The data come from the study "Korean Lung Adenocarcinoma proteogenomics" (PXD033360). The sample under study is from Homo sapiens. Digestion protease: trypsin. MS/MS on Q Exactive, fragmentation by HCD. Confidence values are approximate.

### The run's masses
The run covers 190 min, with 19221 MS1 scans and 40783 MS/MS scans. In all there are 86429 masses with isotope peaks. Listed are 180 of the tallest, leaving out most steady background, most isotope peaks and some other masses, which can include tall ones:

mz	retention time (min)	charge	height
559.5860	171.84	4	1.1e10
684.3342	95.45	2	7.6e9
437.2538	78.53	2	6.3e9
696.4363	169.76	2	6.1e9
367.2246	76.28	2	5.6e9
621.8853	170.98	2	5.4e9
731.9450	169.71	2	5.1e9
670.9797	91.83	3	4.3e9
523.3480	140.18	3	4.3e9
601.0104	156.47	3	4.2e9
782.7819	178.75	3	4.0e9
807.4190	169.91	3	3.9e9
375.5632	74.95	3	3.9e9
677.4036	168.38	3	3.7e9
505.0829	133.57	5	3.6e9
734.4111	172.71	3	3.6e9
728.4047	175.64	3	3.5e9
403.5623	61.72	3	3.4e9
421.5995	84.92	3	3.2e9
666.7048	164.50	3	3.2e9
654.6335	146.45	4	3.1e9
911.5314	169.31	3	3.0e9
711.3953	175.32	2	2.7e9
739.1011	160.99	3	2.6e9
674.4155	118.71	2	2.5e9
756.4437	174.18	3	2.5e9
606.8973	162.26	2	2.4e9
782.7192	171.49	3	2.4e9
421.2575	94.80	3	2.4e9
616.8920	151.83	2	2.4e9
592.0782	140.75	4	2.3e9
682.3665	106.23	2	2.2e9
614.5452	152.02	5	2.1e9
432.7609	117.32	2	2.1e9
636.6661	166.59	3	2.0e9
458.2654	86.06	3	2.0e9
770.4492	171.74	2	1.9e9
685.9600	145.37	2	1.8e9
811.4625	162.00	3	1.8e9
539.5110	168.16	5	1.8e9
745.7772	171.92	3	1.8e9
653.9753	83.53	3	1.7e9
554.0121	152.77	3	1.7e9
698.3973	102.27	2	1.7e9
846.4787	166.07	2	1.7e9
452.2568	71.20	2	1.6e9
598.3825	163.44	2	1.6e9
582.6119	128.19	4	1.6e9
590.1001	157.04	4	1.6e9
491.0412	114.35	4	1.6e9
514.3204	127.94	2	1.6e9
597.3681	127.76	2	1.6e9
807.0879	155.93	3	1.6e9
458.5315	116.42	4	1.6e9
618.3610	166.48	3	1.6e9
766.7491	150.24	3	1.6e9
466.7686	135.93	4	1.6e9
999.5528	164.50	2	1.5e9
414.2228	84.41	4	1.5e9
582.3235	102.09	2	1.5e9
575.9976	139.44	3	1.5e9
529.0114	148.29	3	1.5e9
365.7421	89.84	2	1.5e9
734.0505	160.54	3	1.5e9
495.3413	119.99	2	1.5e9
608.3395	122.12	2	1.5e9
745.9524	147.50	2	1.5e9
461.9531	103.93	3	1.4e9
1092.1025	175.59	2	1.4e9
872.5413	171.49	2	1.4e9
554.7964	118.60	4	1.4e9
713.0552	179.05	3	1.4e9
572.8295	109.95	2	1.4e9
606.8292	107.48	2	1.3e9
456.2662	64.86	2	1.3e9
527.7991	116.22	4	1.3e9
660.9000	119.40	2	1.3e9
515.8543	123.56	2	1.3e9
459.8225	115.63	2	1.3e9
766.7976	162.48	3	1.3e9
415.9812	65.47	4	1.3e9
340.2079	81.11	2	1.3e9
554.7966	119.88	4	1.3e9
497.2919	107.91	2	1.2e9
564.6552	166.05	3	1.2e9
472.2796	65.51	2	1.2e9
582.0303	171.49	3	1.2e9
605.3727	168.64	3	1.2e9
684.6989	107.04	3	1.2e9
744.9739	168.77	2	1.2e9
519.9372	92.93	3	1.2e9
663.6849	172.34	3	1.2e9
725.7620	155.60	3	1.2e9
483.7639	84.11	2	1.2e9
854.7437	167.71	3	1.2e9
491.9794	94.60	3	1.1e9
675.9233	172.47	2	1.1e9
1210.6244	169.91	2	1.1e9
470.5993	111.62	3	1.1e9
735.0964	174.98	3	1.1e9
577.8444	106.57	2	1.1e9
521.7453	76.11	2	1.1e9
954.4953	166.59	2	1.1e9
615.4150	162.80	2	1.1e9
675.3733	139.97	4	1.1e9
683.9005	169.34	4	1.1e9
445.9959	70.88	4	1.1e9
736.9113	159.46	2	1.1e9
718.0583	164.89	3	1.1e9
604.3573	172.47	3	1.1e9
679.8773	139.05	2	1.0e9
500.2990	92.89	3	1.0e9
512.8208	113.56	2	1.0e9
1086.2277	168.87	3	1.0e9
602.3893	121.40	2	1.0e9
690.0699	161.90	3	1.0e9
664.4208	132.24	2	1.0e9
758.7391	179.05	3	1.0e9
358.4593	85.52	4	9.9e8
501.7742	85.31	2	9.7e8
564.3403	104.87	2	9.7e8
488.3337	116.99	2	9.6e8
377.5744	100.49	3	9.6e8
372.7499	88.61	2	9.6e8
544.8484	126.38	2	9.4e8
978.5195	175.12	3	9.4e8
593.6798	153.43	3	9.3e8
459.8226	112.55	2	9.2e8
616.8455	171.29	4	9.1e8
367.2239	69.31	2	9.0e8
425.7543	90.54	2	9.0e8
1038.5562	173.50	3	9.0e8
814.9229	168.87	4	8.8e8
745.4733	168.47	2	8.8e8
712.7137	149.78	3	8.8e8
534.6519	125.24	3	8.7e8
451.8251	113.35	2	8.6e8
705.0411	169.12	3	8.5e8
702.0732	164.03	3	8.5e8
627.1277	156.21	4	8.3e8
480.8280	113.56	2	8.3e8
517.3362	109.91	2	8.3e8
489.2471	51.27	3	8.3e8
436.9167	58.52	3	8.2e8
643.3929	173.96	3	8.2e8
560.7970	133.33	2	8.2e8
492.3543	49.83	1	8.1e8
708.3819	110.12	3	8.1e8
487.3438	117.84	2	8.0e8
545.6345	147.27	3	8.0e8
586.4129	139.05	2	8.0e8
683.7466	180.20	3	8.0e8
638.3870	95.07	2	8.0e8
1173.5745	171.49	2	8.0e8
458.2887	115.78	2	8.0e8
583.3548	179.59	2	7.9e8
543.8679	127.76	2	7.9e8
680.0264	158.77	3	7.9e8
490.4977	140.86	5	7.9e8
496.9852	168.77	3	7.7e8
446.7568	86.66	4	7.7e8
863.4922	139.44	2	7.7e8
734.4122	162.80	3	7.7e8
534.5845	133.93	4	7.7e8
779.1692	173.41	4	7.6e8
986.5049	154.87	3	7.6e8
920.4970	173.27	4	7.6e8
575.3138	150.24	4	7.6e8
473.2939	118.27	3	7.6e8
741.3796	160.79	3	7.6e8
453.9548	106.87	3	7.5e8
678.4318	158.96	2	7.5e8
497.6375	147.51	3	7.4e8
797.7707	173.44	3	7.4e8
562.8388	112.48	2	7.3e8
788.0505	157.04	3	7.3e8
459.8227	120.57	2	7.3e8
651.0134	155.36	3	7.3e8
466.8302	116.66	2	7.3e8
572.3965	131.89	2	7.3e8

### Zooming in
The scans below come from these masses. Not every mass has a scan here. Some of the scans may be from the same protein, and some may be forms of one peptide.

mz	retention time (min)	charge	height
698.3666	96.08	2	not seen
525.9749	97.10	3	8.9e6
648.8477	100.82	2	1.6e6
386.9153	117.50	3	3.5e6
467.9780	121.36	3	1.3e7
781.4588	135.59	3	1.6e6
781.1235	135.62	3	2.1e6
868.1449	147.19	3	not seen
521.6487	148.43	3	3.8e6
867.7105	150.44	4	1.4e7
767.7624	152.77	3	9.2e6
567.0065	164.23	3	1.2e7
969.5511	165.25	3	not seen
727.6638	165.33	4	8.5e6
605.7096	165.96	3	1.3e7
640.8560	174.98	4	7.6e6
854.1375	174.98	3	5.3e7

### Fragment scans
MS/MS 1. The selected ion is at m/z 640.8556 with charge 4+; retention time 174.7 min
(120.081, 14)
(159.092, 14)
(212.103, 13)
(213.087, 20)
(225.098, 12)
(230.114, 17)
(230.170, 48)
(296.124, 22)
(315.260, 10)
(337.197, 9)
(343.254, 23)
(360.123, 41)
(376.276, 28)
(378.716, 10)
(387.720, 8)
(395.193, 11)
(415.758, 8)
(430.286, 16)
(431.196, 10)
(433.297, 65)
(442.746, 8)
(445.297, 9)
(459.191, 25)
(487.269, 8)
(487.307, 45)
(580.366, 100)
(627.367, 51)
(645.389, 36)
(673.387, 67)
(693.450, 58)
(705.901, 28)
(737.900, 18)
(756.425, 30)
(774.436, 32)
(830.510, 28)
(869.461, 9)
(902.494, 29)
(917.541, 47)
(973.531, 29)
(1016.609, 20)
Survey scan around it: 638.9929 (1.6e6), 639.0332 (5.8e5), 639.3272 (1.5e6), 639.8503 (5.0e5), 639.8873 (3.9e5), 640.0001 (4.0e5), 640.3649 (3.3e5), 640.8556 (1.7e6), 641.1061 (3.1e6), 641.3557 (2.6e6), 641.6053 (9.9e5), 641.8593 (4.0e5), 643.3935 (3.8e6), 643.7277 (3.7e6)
Top hit: [TMT6plex]-ISGWTQALPDM[Oxidation]VVSHLFGK[TMT6plex]
Confidence in the match: firm, 99%
Could also be: none in contention
Assigned peaks:
120.08 F immonium
159.09 W immonium
212.10 internal TQ-H2O
213.09 internal PD
225.10 internal SH
230.11 internal TQ
230.17 whole tag
315.26 a1
343.25 b1
360.12 internal PDM[Oxidation]
376.28 y1
415.76 y5^2
430.29 b2
433.30 y2
459.19 internal PDM[Oxidation]V
487.31 b3
580.37 y3
645.39 a4
673.39 b4
693.45 y4
705.90 y11-CH4SO^2
737.90 y11^2
756.43 b5-H2O
774.44 b5
830.51 y5
902.49 b6
917.54 y6
973.53 b7
1016.61 y7

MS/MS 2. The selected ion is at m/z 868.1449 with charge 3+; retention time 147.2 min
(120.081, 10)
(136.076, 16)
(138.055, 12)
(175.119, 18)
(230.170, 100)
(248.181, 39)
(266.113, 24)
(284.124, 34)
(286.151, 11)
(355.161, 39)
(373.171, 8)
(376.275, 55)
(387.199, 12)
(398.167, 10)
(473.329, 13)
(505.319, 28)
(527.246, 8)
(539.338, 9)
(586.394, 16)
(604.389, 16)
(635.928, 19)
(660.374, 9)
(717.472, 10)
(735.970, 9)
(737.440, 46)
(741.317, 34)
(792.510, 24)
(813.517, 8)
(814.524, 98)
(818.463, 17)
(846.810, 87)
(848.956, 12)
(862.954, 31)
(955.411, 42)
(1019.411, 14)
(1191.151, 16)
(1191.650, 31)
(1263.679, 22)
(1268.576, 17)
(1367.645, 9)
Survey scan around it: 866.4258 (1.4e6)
Top hit: [Acetyl]-SREM[Oxidation]QDVDLAEVK[TMT6plex]PLVEK[TMT6plex]
Confidence in the match: firm, 99%
Could also be: none in contention
Assigned peaks:
230.17 whole tag
286.15 b2
376.28 y1
387.20 a3
398.17 b3-NH3
505.32 y2
586.39 y6^2
604.39 y3
635.93 y7^2
717.47 y4
735.97 y9^2
741.32 b6-CH4SO
792.51 y10^2
814.52 y5
846.81 parent-CH4SO^3
955.41 b8-CH4SO
1019.41 b8
1268.58 b11-CH4SO
1367.65 b12-CH4SO

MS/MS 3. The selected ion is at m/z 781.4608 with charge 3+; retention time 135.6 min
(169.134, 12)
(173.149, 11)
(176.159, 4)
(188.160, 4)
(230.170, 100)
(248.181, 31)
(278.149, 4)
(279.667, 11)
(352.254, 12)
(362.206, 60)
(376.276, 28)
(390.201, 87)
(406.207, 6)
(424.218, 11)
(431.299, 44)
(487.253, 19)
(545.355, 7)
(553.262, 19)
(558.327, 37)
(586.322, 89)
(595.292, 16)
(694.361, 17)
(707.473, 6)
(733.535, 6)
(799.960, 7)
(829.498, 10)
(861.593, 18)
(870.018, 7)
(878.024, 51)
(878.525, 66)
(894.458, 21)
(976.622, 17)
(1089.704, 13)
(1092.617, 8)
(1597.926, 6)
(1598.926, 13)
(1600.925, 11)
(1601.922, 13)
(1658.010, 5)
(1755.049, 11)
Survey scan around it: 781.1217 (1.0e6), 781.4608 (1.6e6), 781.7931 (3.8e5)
Top hit: [TMT6plex]-C[Carbamidomethyl]PVPPTQELLDQK[TMT6plex]K[TMT6plex] selected as M+2
Confidence in the match: firm, 99%
Could also be: none in contention
Assigned peaks:
230.17 whole tag
362.21 a1
376.28 y1
390.20 b1
424.22 internal PPTQ
431.30 y3^2
487.25 b2
545.36 y5^2
553.26 internal PPTQE
558.33 a3
586.32 b3
733.54 y2
829.50 y10^2
861.59 y3
878.02 y11^2
878.53 y11^2 M+1
976.62 y4
1089.70 y5
1755.05 y11

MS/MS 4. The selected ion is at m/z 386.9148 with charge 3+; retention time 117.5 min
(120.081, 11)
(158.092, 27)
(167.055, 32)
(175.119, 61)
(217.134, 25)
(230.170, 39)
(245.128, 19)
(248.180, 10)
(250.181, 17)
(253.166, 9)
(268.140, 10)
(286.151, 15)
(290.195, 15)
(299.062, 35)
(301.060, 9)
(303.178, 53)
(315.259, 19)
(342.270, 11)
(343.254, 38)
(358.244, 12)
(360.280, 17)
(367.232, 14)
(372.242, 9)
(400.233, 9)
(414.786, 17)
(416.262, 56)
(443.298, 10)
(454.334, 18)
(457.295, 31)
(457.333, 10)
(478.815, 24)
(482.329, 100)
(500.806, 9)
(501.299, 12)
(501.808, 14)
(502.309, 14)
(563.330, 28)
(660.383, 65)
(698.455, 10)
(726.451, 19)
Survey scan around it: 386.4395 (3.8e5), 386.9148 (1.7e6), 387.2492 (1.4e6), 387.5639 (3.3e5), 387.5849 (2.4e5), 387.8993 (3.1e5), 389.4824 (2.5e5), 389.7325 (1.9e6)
Top hit: [TMT6plex]-LRPFLGAR
Confidence in the match: firm, 99%
Could also be: none in contention
Assigned peaks:
120.08 F immonium
158.09 y1-NH3
175.12 y1
217.13 internal PF-CO
230.17 whole tag
245.13 internal PF
250.18 b2^2
286.15 y3-NH3
290.20 b3-NH3^2
303.18 y3
315.26 a1
343.25 b1
372.24 b4^2
400.23 y7-NH3^2
416.26 y4
457.30 b6^2
482.33 b2-NH3
563.33 y5
660.38 y6
726.45 b4-NH3

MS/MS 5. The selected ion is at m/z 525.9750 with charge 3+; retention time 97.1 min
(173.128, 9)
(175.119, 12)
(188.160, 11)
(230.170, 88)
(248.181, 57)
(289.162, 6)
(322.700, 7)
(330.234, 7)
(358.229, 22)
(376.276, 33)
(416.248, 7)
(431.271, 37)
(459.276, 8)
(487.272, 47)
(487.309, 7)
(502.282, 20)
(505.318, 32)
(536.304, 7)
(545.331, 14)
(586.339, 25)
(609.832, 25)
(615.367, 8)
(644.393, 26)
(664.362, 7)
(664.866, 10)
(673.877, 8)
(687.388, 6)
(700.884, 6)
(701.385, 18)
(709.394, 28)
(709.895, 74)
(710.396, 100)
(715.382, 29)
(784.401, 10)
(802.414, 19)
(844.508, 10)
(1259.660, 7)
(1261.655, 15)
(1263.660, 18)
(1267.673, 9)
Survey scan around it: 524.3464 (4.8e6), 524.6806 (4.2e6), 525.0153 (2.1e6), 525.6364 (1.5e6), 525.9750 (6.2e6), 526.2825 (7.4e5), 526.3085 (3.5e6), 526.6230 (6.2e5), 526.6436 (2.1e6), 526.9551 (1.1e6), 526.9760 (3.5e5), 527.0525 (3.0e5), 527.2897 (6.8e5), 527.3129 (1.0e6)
Top hit: [TMT6plex]-QEVESLREK[TMT6plex]
Confidence in the match: firm, 99%
Could also be: none in contention
Assigned peaks:
230.17 whole tag
322.70 y3-NH3^2
330.23 a1
358.23 b1
376.28 y1
431.27 y5^2
459.28 a2
487.27 b2
487.31 y2-H2O
505.32 y2
536.30 b7^2
545.33 y7^2
586.34 b3
644.39 y3-NH3
687.39 a4
715.38 b4
784.40 b5-H2O
802.41 b5
844.51 y5-NH3

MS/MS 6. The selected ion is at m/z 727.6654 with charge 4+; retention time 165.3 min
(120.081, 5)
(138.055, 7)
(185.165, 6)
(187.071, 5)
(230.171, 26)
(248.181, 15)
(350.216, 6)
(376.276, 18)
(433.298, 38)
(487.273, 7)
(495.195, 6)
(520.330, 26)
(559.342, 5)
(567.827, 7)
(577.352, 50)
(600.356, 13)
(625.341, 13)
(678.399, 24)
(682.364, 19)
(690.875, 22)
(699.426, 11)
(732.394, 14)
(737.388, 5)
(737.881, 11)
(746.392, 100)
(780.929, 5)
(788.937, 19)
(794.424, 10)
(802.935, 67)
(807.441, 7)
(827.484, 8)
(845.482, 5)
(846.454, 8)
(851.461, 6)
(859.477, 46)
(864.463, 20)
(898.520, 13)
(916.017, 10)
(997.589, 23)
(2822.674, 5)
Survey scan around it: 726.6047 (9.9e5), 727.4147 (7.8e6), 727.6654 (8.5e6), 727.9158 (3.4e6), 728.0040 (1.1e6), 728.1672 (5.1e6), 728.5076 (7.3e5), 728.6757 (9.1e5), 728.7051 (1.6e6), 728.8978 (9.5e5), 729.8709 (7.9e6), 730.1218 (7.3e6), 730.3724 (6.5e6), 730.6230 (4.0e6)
Top hit: [TMT6plex]-EQLVQAVHDNQILIVIGETGSGK[TMT6plex] selected as M+1
Confidence in the match: firm, 99%
Could also be: none in contention
Assigned peaks:
187.07 internal GE
230.17 whole tag
376.28 y1
433.30 y2
487.27 b2
495.20 internal HDNQ
520.33 y3
559.34 y4-H2O
567.83 b8^2
577.35 y4
600.36 b3
625.34 b9^2
678.40 y5
682.36 b10^2
699.43 b4
737.39 b11-H2O^2
737.88 b11-NH3^2
746.39 b11^2
794.42 b12-NH3^2
802.94 b12^2
807.44 y6
827.48 b5
846.45 y7-H2O
859.48 b13^2
864.46 y7
898.52 b6
916.02 b14^2
997.59 b7

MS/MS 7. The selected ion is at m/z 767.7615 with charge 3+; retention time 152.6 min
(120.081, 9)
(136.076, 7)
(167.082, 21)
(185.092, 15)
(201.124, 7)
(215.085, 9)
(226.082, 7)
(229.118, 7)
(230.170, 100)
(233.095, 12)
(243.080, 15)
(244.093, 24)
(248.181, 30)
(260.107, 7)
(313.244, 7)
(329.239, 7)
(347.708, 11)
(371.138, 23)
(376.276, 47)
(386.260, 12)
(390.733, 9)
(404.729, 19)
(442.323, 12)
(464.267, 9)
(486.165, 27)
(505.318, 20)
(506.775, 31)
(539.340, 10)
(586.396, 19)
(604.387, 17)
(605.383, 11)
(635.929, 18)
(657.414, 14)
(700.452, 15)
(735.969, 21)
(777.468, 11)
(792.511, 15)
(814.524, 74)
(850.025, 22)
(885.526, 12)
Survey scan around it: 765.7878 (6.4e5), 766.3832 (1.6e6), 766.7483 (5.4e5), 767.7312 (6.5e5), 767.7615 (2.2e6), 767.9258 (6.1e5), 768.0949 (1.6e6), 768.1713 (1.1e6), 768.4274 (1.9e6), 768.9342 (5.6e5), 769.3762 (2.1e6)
Relative to scan 2, this peptide measures about 301.15 Da lighter. The peaks in common include scan 2's y1, y2, y3, y5, y6^2, y7^2, y9^2 and y10^2.
Top hit: EMQDVDLAEVK[TMT6plex]PLVEK[TMT6plex]
Confidence in the match: firm, 99%
Could also be: none in contention
Assigned peaks:
201.12 internal DL-CO
229.12 internal DL
230.17 whole tag
233.10 a2
243.08 b2-H2O
244.09 internal QD
260.11 internal MQ
371.14 b3-H2O
376.28 y1
486.17 b4-H2O
505.32 y2
586.40 y6^2
604.39 y3
635.93 y7^2
657.41 internal AEVK[TMT6plex]
700.45 y8^2
735.97 y9^2
792.51 y10^2
814.52 y5
850.03 y11^2

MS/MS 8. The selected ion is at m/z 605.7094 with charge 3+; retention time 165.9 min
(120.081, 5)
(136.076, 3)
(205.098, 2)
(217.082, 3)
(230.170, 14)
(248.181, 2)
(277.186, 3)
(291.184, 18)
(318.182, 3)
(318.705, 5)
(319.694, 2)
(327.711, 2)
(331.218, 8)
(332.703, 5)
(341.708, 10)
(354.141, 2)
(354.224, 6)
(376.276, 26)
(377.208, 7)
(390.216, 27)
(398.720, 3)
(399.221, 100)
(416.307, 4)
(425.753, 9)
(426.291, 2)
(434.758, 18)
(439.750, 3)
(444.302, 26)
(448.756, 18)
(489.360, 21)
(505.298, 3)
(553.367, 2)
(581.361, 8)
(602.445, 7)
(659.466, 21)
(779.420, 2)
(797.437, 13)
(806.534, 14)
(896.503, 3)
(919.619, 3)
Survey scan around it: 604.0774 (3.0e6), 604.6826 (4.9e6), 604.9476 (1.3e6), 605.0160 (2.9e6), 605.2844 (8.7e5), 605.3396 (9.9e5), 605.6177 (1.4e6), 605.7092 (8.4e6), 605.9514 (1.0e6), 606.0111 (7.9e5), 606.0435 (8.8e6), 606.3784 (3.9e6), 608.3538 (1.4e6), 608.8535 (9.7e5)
Top hit: [TMT6plex]-TIHTDVLFGLLK[TMT6plex]
Confidence in the match: firm, 99%
Could also be: none in contention
Assigned peaks:
120.08 F immonium
205.10 internal FG
217.08 internal TD
230.17 whole tag
291.18 b3^2
318.18 internal LFG
331.22 b1
332.70 b4-H2O^2
341.71 b4^2
354.14 internal HTD
376.28 y1
390.22 b5-H2O^2
399.22 b5^2
416.31 a2
426.29 b2-H2O
439.75 b6-H2O^2
444.30 b2
448.76 b6^2
489.36 y2
505.30 b7^2
553.37 a3
581.36 b3
602.45 y3
659.47 y4
779.42 b5-H2O
797.44 b5
806.53 y5
896.50 b6
919.62 y6

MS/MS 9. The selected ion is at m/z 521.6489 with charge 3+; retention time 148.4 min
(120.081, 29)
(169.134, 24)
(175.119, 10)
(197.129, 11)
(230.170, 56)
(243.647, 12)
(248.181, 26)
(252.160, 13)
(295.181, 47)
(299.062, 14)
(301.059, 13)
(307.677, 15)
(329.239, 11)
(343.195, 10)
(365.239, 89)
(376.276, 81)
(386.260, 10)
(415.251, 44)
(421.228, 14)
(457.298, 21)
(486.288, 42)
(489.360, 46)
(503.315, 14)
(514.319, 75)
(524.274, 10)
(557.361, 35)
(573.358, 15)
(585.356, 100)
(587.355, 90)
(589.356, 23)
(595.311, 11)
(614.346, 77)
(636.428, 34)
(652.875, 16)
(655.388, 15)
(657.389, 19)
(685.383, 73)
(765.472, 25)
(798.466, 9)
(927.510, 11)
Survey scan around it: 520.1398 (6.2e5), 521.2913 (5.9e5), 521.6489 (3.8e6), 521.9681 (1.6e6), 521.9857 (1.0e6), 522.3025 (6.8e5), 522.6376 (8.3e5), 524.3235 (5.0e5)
Top hit: [TMT6plex]-GQAQAIEFLK[TMT6plex]
Confidence in the match: firm, 99%
Could also be: none in contention
Assigned peaks:
120.08 F immonium
230.17 whole tag
376.28 y1
415.25 b2
486.29 b3
489.36 y2
614.35 b4
636.43 y3
657.39 a5
685.38 b5
765.47 y4
798.47 b6
927.51 b7

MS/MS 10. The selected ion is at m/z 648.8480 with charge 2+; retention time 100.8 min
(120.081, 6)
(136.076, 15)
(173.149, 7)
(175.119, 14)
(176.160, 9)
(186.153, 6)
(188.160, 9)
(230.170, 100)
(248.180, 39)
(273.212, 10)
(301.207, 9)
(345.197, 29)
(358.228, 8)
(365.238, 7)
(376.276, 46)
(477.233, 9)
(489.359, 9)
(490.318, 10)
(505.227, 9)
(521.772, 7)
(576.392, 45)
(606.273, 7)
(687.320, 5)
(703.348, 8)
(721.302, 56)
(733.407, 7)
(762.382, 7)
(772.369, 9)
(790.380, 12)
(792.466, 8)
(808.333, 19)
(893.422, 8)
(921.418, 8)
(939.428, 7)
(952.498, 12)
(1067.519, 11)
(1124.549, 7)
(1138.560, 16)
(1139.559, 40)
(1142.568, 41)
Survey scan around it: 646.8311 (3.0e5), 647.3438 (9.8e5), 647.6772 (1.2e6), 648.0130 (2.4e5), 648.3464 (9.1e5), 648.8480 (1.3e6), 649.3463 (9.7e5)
Top hit: [TMT6plex]-DC[Carbamidomethyl]TDSLK[TMT6plex]
Confidence in the match: firm, 99%
Could also be: none in contention
Assigned peaks:
230.17 whole tag
345.20 b1
376.28 y1
477.23 a2
489.36 y2
505.23 b2
576.39 y3
606.27 b3
721.30 b4
792.47 y5
808.33 b5
893.42 a6
921.42 b6
952.50 y6

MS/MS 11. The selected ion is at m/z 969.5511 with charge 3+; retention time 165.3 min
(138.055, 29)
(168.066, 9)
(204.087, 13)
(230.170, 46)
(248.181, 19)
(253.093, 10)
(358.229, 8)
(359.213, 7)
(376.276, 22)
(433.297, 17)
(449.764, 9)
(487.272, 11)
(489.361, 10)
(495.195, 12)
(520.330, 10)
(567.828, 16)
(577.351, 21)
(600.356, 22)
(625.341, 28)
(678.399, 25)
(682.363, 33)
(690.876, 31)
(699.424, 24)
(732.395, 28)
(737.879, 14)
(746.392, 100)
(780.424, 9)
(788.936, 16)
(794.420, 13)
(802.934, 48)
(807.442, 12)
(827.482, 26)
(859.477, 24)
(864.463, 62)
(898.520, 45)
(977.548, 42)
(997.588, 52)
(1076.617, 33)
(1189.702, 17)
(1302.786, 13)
Top hit: [TMT6plex]-EQLVQAVHDNQILIVIGETGSGK[TMT6plex]
Confidence in the match: firm, 99%
Could also be: none in contention
Assigned peaks:
230.17 whole tag
253.09 internal HD
359.21 b1
376.28 y1
433.30 y2
487.27 b2
495.20 internal HDNQ
520.33 y3
567.83 b8^2
577.35 y4
600.36 b3
625.34 b9^2
678.40 y5
682.36 b10^2
699.42 b4
737.88 b11-NH3^2
746.39 b11^2
794.42 b12-NH3^2
802.93 b12^2
807.44 y6
827.48 b5
859.48 b13^2
864.46 y7
898.52 b6
977.55 y8
997.59 b7
1076.62 y9
1189.70 y10
1302.79 y11

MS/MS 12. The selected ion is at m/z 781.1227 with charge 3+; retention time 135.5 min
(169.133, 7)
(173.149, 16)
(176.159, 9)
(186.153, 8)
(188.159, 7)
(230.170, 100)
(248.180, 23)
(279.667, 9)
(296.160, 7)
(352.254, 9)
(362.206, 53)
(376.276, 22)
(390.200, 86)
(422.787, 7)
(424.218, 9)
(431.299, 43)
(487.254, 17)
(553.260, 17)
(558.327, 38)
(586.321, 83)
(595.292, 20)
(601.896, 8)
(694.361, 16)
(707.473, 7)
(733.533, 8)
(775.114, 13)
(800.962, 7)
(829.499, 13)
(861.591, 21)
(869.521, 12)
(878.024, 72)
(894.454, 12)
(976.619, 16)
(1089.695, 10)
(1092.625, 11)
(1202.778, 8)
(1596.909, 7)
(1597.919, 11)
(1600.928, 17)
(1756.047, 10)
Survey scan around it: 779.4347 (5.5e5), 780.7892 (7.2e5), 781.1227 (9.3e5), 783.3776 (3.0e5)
Top hit: [TMT6plex]-C[Carbamidomethyl]PVPPTQELLDQK[TMT6plex]K[TMT6plex] selected as M+1
Confidence in the match: firm, 99%
Could also be: none in contention
Assigned peaks:
230.17 whole tag
296.16 internal PPT
362.21 a1
376.28 y1
390.20 b1
422.79 y3-NH3^2
424.22 internal PPTQ
431.30 y3^2
487.25 b2
553.26 internal PPTQE
558.33 a3
586.32 b3
601.90 y6^2
733.53 y2
775.11 parent-NH3^3
829.50 y10^2
861.59 y3
878.02 y11^2
976.62 y4
1089.70 y5
1202.78 y6

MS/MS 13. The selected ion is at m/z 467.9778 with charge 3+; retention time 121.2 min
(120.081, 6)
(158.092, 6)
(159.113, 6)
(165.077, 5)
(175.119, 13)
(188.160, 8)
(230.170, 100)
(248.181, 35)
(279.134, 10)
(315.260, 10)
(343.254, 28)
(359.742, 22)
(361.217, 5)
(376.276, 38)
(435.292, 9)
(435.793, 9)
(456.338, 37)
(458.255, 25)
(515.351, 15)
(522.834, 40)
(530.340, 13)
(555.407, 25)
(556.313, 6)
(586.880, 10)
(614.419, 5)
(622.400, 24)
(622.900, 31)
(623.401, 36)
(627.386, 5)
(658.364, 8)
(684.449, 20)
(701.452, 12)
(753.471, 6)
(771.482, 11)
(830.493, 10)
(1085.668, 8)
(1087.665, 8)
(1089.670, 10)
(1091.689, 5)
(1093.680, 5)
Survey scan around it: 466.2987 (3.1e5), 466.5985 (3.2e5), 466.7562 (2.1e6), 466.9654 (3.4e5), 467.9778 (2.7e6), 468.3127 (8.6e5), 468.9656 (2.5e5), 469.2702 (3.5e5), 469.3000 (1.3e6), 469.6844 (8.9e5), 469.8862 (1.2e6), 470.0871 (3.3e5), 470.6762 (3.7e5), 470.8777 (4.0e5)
Top hit: [TMT6plex]-LLVESVRK[TMT6plex]
Confidence in the match: firm, 99%
Could also be: none in contention
Assigned peaks:
230.17 whole tag
315.26 a1
343.25 b1
359.74 y4^2
376.28 y1
456.34 b2
515.35 y2-NH3
530.34 y7^2
555.41 b3
614.42 y3-NH3
684.45 b4
701.45 y4-NH3
753.47 b5-H2O
771.48 b5
830.49 y5-NH3

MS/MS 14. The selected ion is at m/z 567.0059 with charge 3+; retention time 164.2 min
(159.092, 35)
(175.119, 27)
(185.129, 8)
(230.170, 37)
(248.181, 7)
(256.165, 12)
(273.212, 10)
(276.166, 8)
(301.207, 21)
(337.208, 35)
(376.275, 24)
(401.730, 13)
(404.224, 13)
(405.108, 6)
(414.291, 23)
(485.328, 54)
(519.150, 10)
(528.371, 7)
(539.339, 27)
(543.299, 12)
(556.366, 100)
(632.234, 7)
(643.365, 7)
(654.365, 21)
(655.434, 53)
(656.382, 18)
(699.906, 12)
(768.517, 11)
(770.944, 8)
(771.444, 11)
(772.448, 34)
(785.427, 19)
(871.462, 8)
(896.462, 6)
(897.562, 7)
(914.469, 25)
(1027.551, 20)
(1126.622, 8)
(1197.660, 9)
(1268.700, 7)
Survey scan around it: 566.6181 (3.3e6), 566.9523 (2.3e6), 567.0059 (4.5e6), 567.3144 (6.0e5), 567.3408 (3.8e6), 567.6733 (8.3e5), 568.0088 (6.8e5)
Top hit: [TMT6plex]-ALAAVLEELRQTR
Confidence in the match: firm, 99%
Could also be: none in contention
Assigned peaks:
175.12 y1
185.13 internal LA
230.17 whole tag
256.17 internal LAA
273.21 a1
276.17 y2
301.21 b1
337.21 y5^2
401.73 y6^2
404.22 y3
414.29 b2
485.33 b3
528.37 a4
543.30 y4-NH3
556.37 b4
643.37 y11^2
655.43 b5
656.38 y5-NH3
699.91 y12^2
768.52 b6
785.43 y6-NH3
897.56 b7
914.47 y7-NH3
1027.55 y8-NH3
1126.62 y9-NH3
1197.66 y10-NH3
1268.70 y11-NH3

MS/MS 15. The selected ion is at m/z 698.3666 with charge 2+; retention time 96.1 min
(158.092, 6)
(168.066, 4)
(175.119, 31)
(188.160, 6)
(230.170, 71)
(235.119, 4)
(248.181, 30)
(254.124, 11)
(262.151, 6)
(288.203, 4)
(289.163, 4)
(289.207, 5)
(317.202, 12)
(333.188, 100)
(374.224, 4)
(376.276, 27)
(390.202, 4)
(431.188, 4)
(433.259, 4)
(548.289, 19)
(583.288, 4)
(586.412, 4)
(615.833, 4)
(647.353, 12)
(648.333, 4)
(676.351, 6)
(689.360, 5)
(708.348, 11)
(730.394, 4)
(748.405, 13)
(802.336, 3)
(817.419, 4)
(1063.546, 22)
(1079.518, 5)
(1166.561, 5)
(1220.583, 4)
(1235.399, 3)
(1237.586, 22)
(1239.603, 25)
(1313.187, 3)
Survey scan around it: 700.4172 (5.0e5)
Top hit: [TMT6plex]-SGSSVTSLDGTR
Confidence in the match: firm, 99%
Could also be: none in contention
Assigned peaks:
158.09 y1-NH3
175.12 y1
230.17 whole tag
289.21 a1
317.20 b1
333.19 y3
374.22 b2
431.19 y4-NH3
433.26 a3
548.29 b4
647.35 b5
648.33 y6
689.36 parent-H2O^2
730.39 b6-H2O
748.41 b6
817.42 b7-H2O
1063.55 b9

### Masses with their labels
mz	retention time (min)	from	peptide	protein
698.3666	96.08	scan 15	[TMT6plex]-SGSSVTSLDGTR	NDRG1
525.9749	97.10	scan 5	[TMT6plex]-QEVESLREK[TMT6plex]	CLIP2
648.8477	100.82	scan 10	[TMT6plex]-DC[Carbamidomethyl]TDSLK[TMT6plex]	TMEM131
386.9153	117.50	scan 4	[TMT6plex]-LRPFLGAR	TMEM131
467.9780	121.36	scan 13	[TMT6plex]-LLVESVRK[TMT6plex]	CLIP2
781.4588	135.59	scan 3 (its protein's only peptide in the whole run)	[TMT6plex]-C[Carbamidomethyl]PVPPTQELLDQK[TMT6plex]K[TMT6plex] selected as M+2	PARP9 (rests on one peptide)
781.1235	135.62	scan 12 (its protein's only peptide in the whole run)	[TMT6plex]-C[Carbamidomethyl]PVPPTQELLDQK[TMT6plex]K[TMT6plex] selected as M+1	PARP9 (rests on one peptide)
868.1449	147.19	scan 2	[Acetyl]-SREM[Oxidation]QDVDLAEVK[TMT6plex]PLVEK[TMT6plex]	NDRG1
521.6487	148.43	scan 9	[TMT6plex]-GQAQAIEFLK[TMT6plex]	CLIP2
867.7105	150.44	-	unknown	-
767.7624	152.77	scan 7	EMQDVDLAEVK[TMT6plex]PLVEK[TMT6plex]	NDRG1
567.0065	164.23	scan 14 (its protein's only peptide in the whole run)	[TMT6plex]-ALAAVLEELRQTR	PTX3 (rests on one peptide)
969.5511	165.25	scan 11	[TMT6plex]-EQLVQAVHDNQILIVIGETGSGK[TMT6plex]	DHX8
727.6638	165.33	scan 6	[TMT6plex]-EQLVQAVHDNQILIVIGETGSGK[TMT6plex] selected as M+1	DHX8
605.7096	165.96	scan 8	[TMT6plex]-TIHTDVLFGLLK[TMT6plex]	DHX8
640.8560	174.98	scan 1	[TMT6plex]-ISGWTQALPDM[Oxidation]VVSHLFGK[TMT6plex]	NDRG1
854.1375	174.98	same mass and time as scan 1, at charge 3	[TMT6plex]-ISGWTQALPDM[Oxidation]VVSHLFGK[TMT6plex]	NDRG1

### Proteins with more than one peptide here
- Scans 1, 2, 7 and 15: 4 peptides of Protein NDRG1 (NDRG1, Q92597). These scans cover residues 2-19, 180-198 and 330-341 of its 394 residues.
- Scans 4 and 10: 2 peptides of Transmembrane protein 131 (TMEM131, Q92545). These scans cover residues 212-219 and 1001-1007 of its 1883 residues.
- Scans 5, 9 and 13: 3 peptides of CAP-Gly domain-containing linker protein 2 (CLIP2, Q9UDT6). These scans cover residues 419-426, 744-753 and 778-786 of its 1046 residues.
- Scans 6, 8 and 11: 2 peptides of ATP-dependent RNA helicase DHX8 (DHX8, Q14562). These scans cover residues 572-594 and 691-702 of its 1220 residues.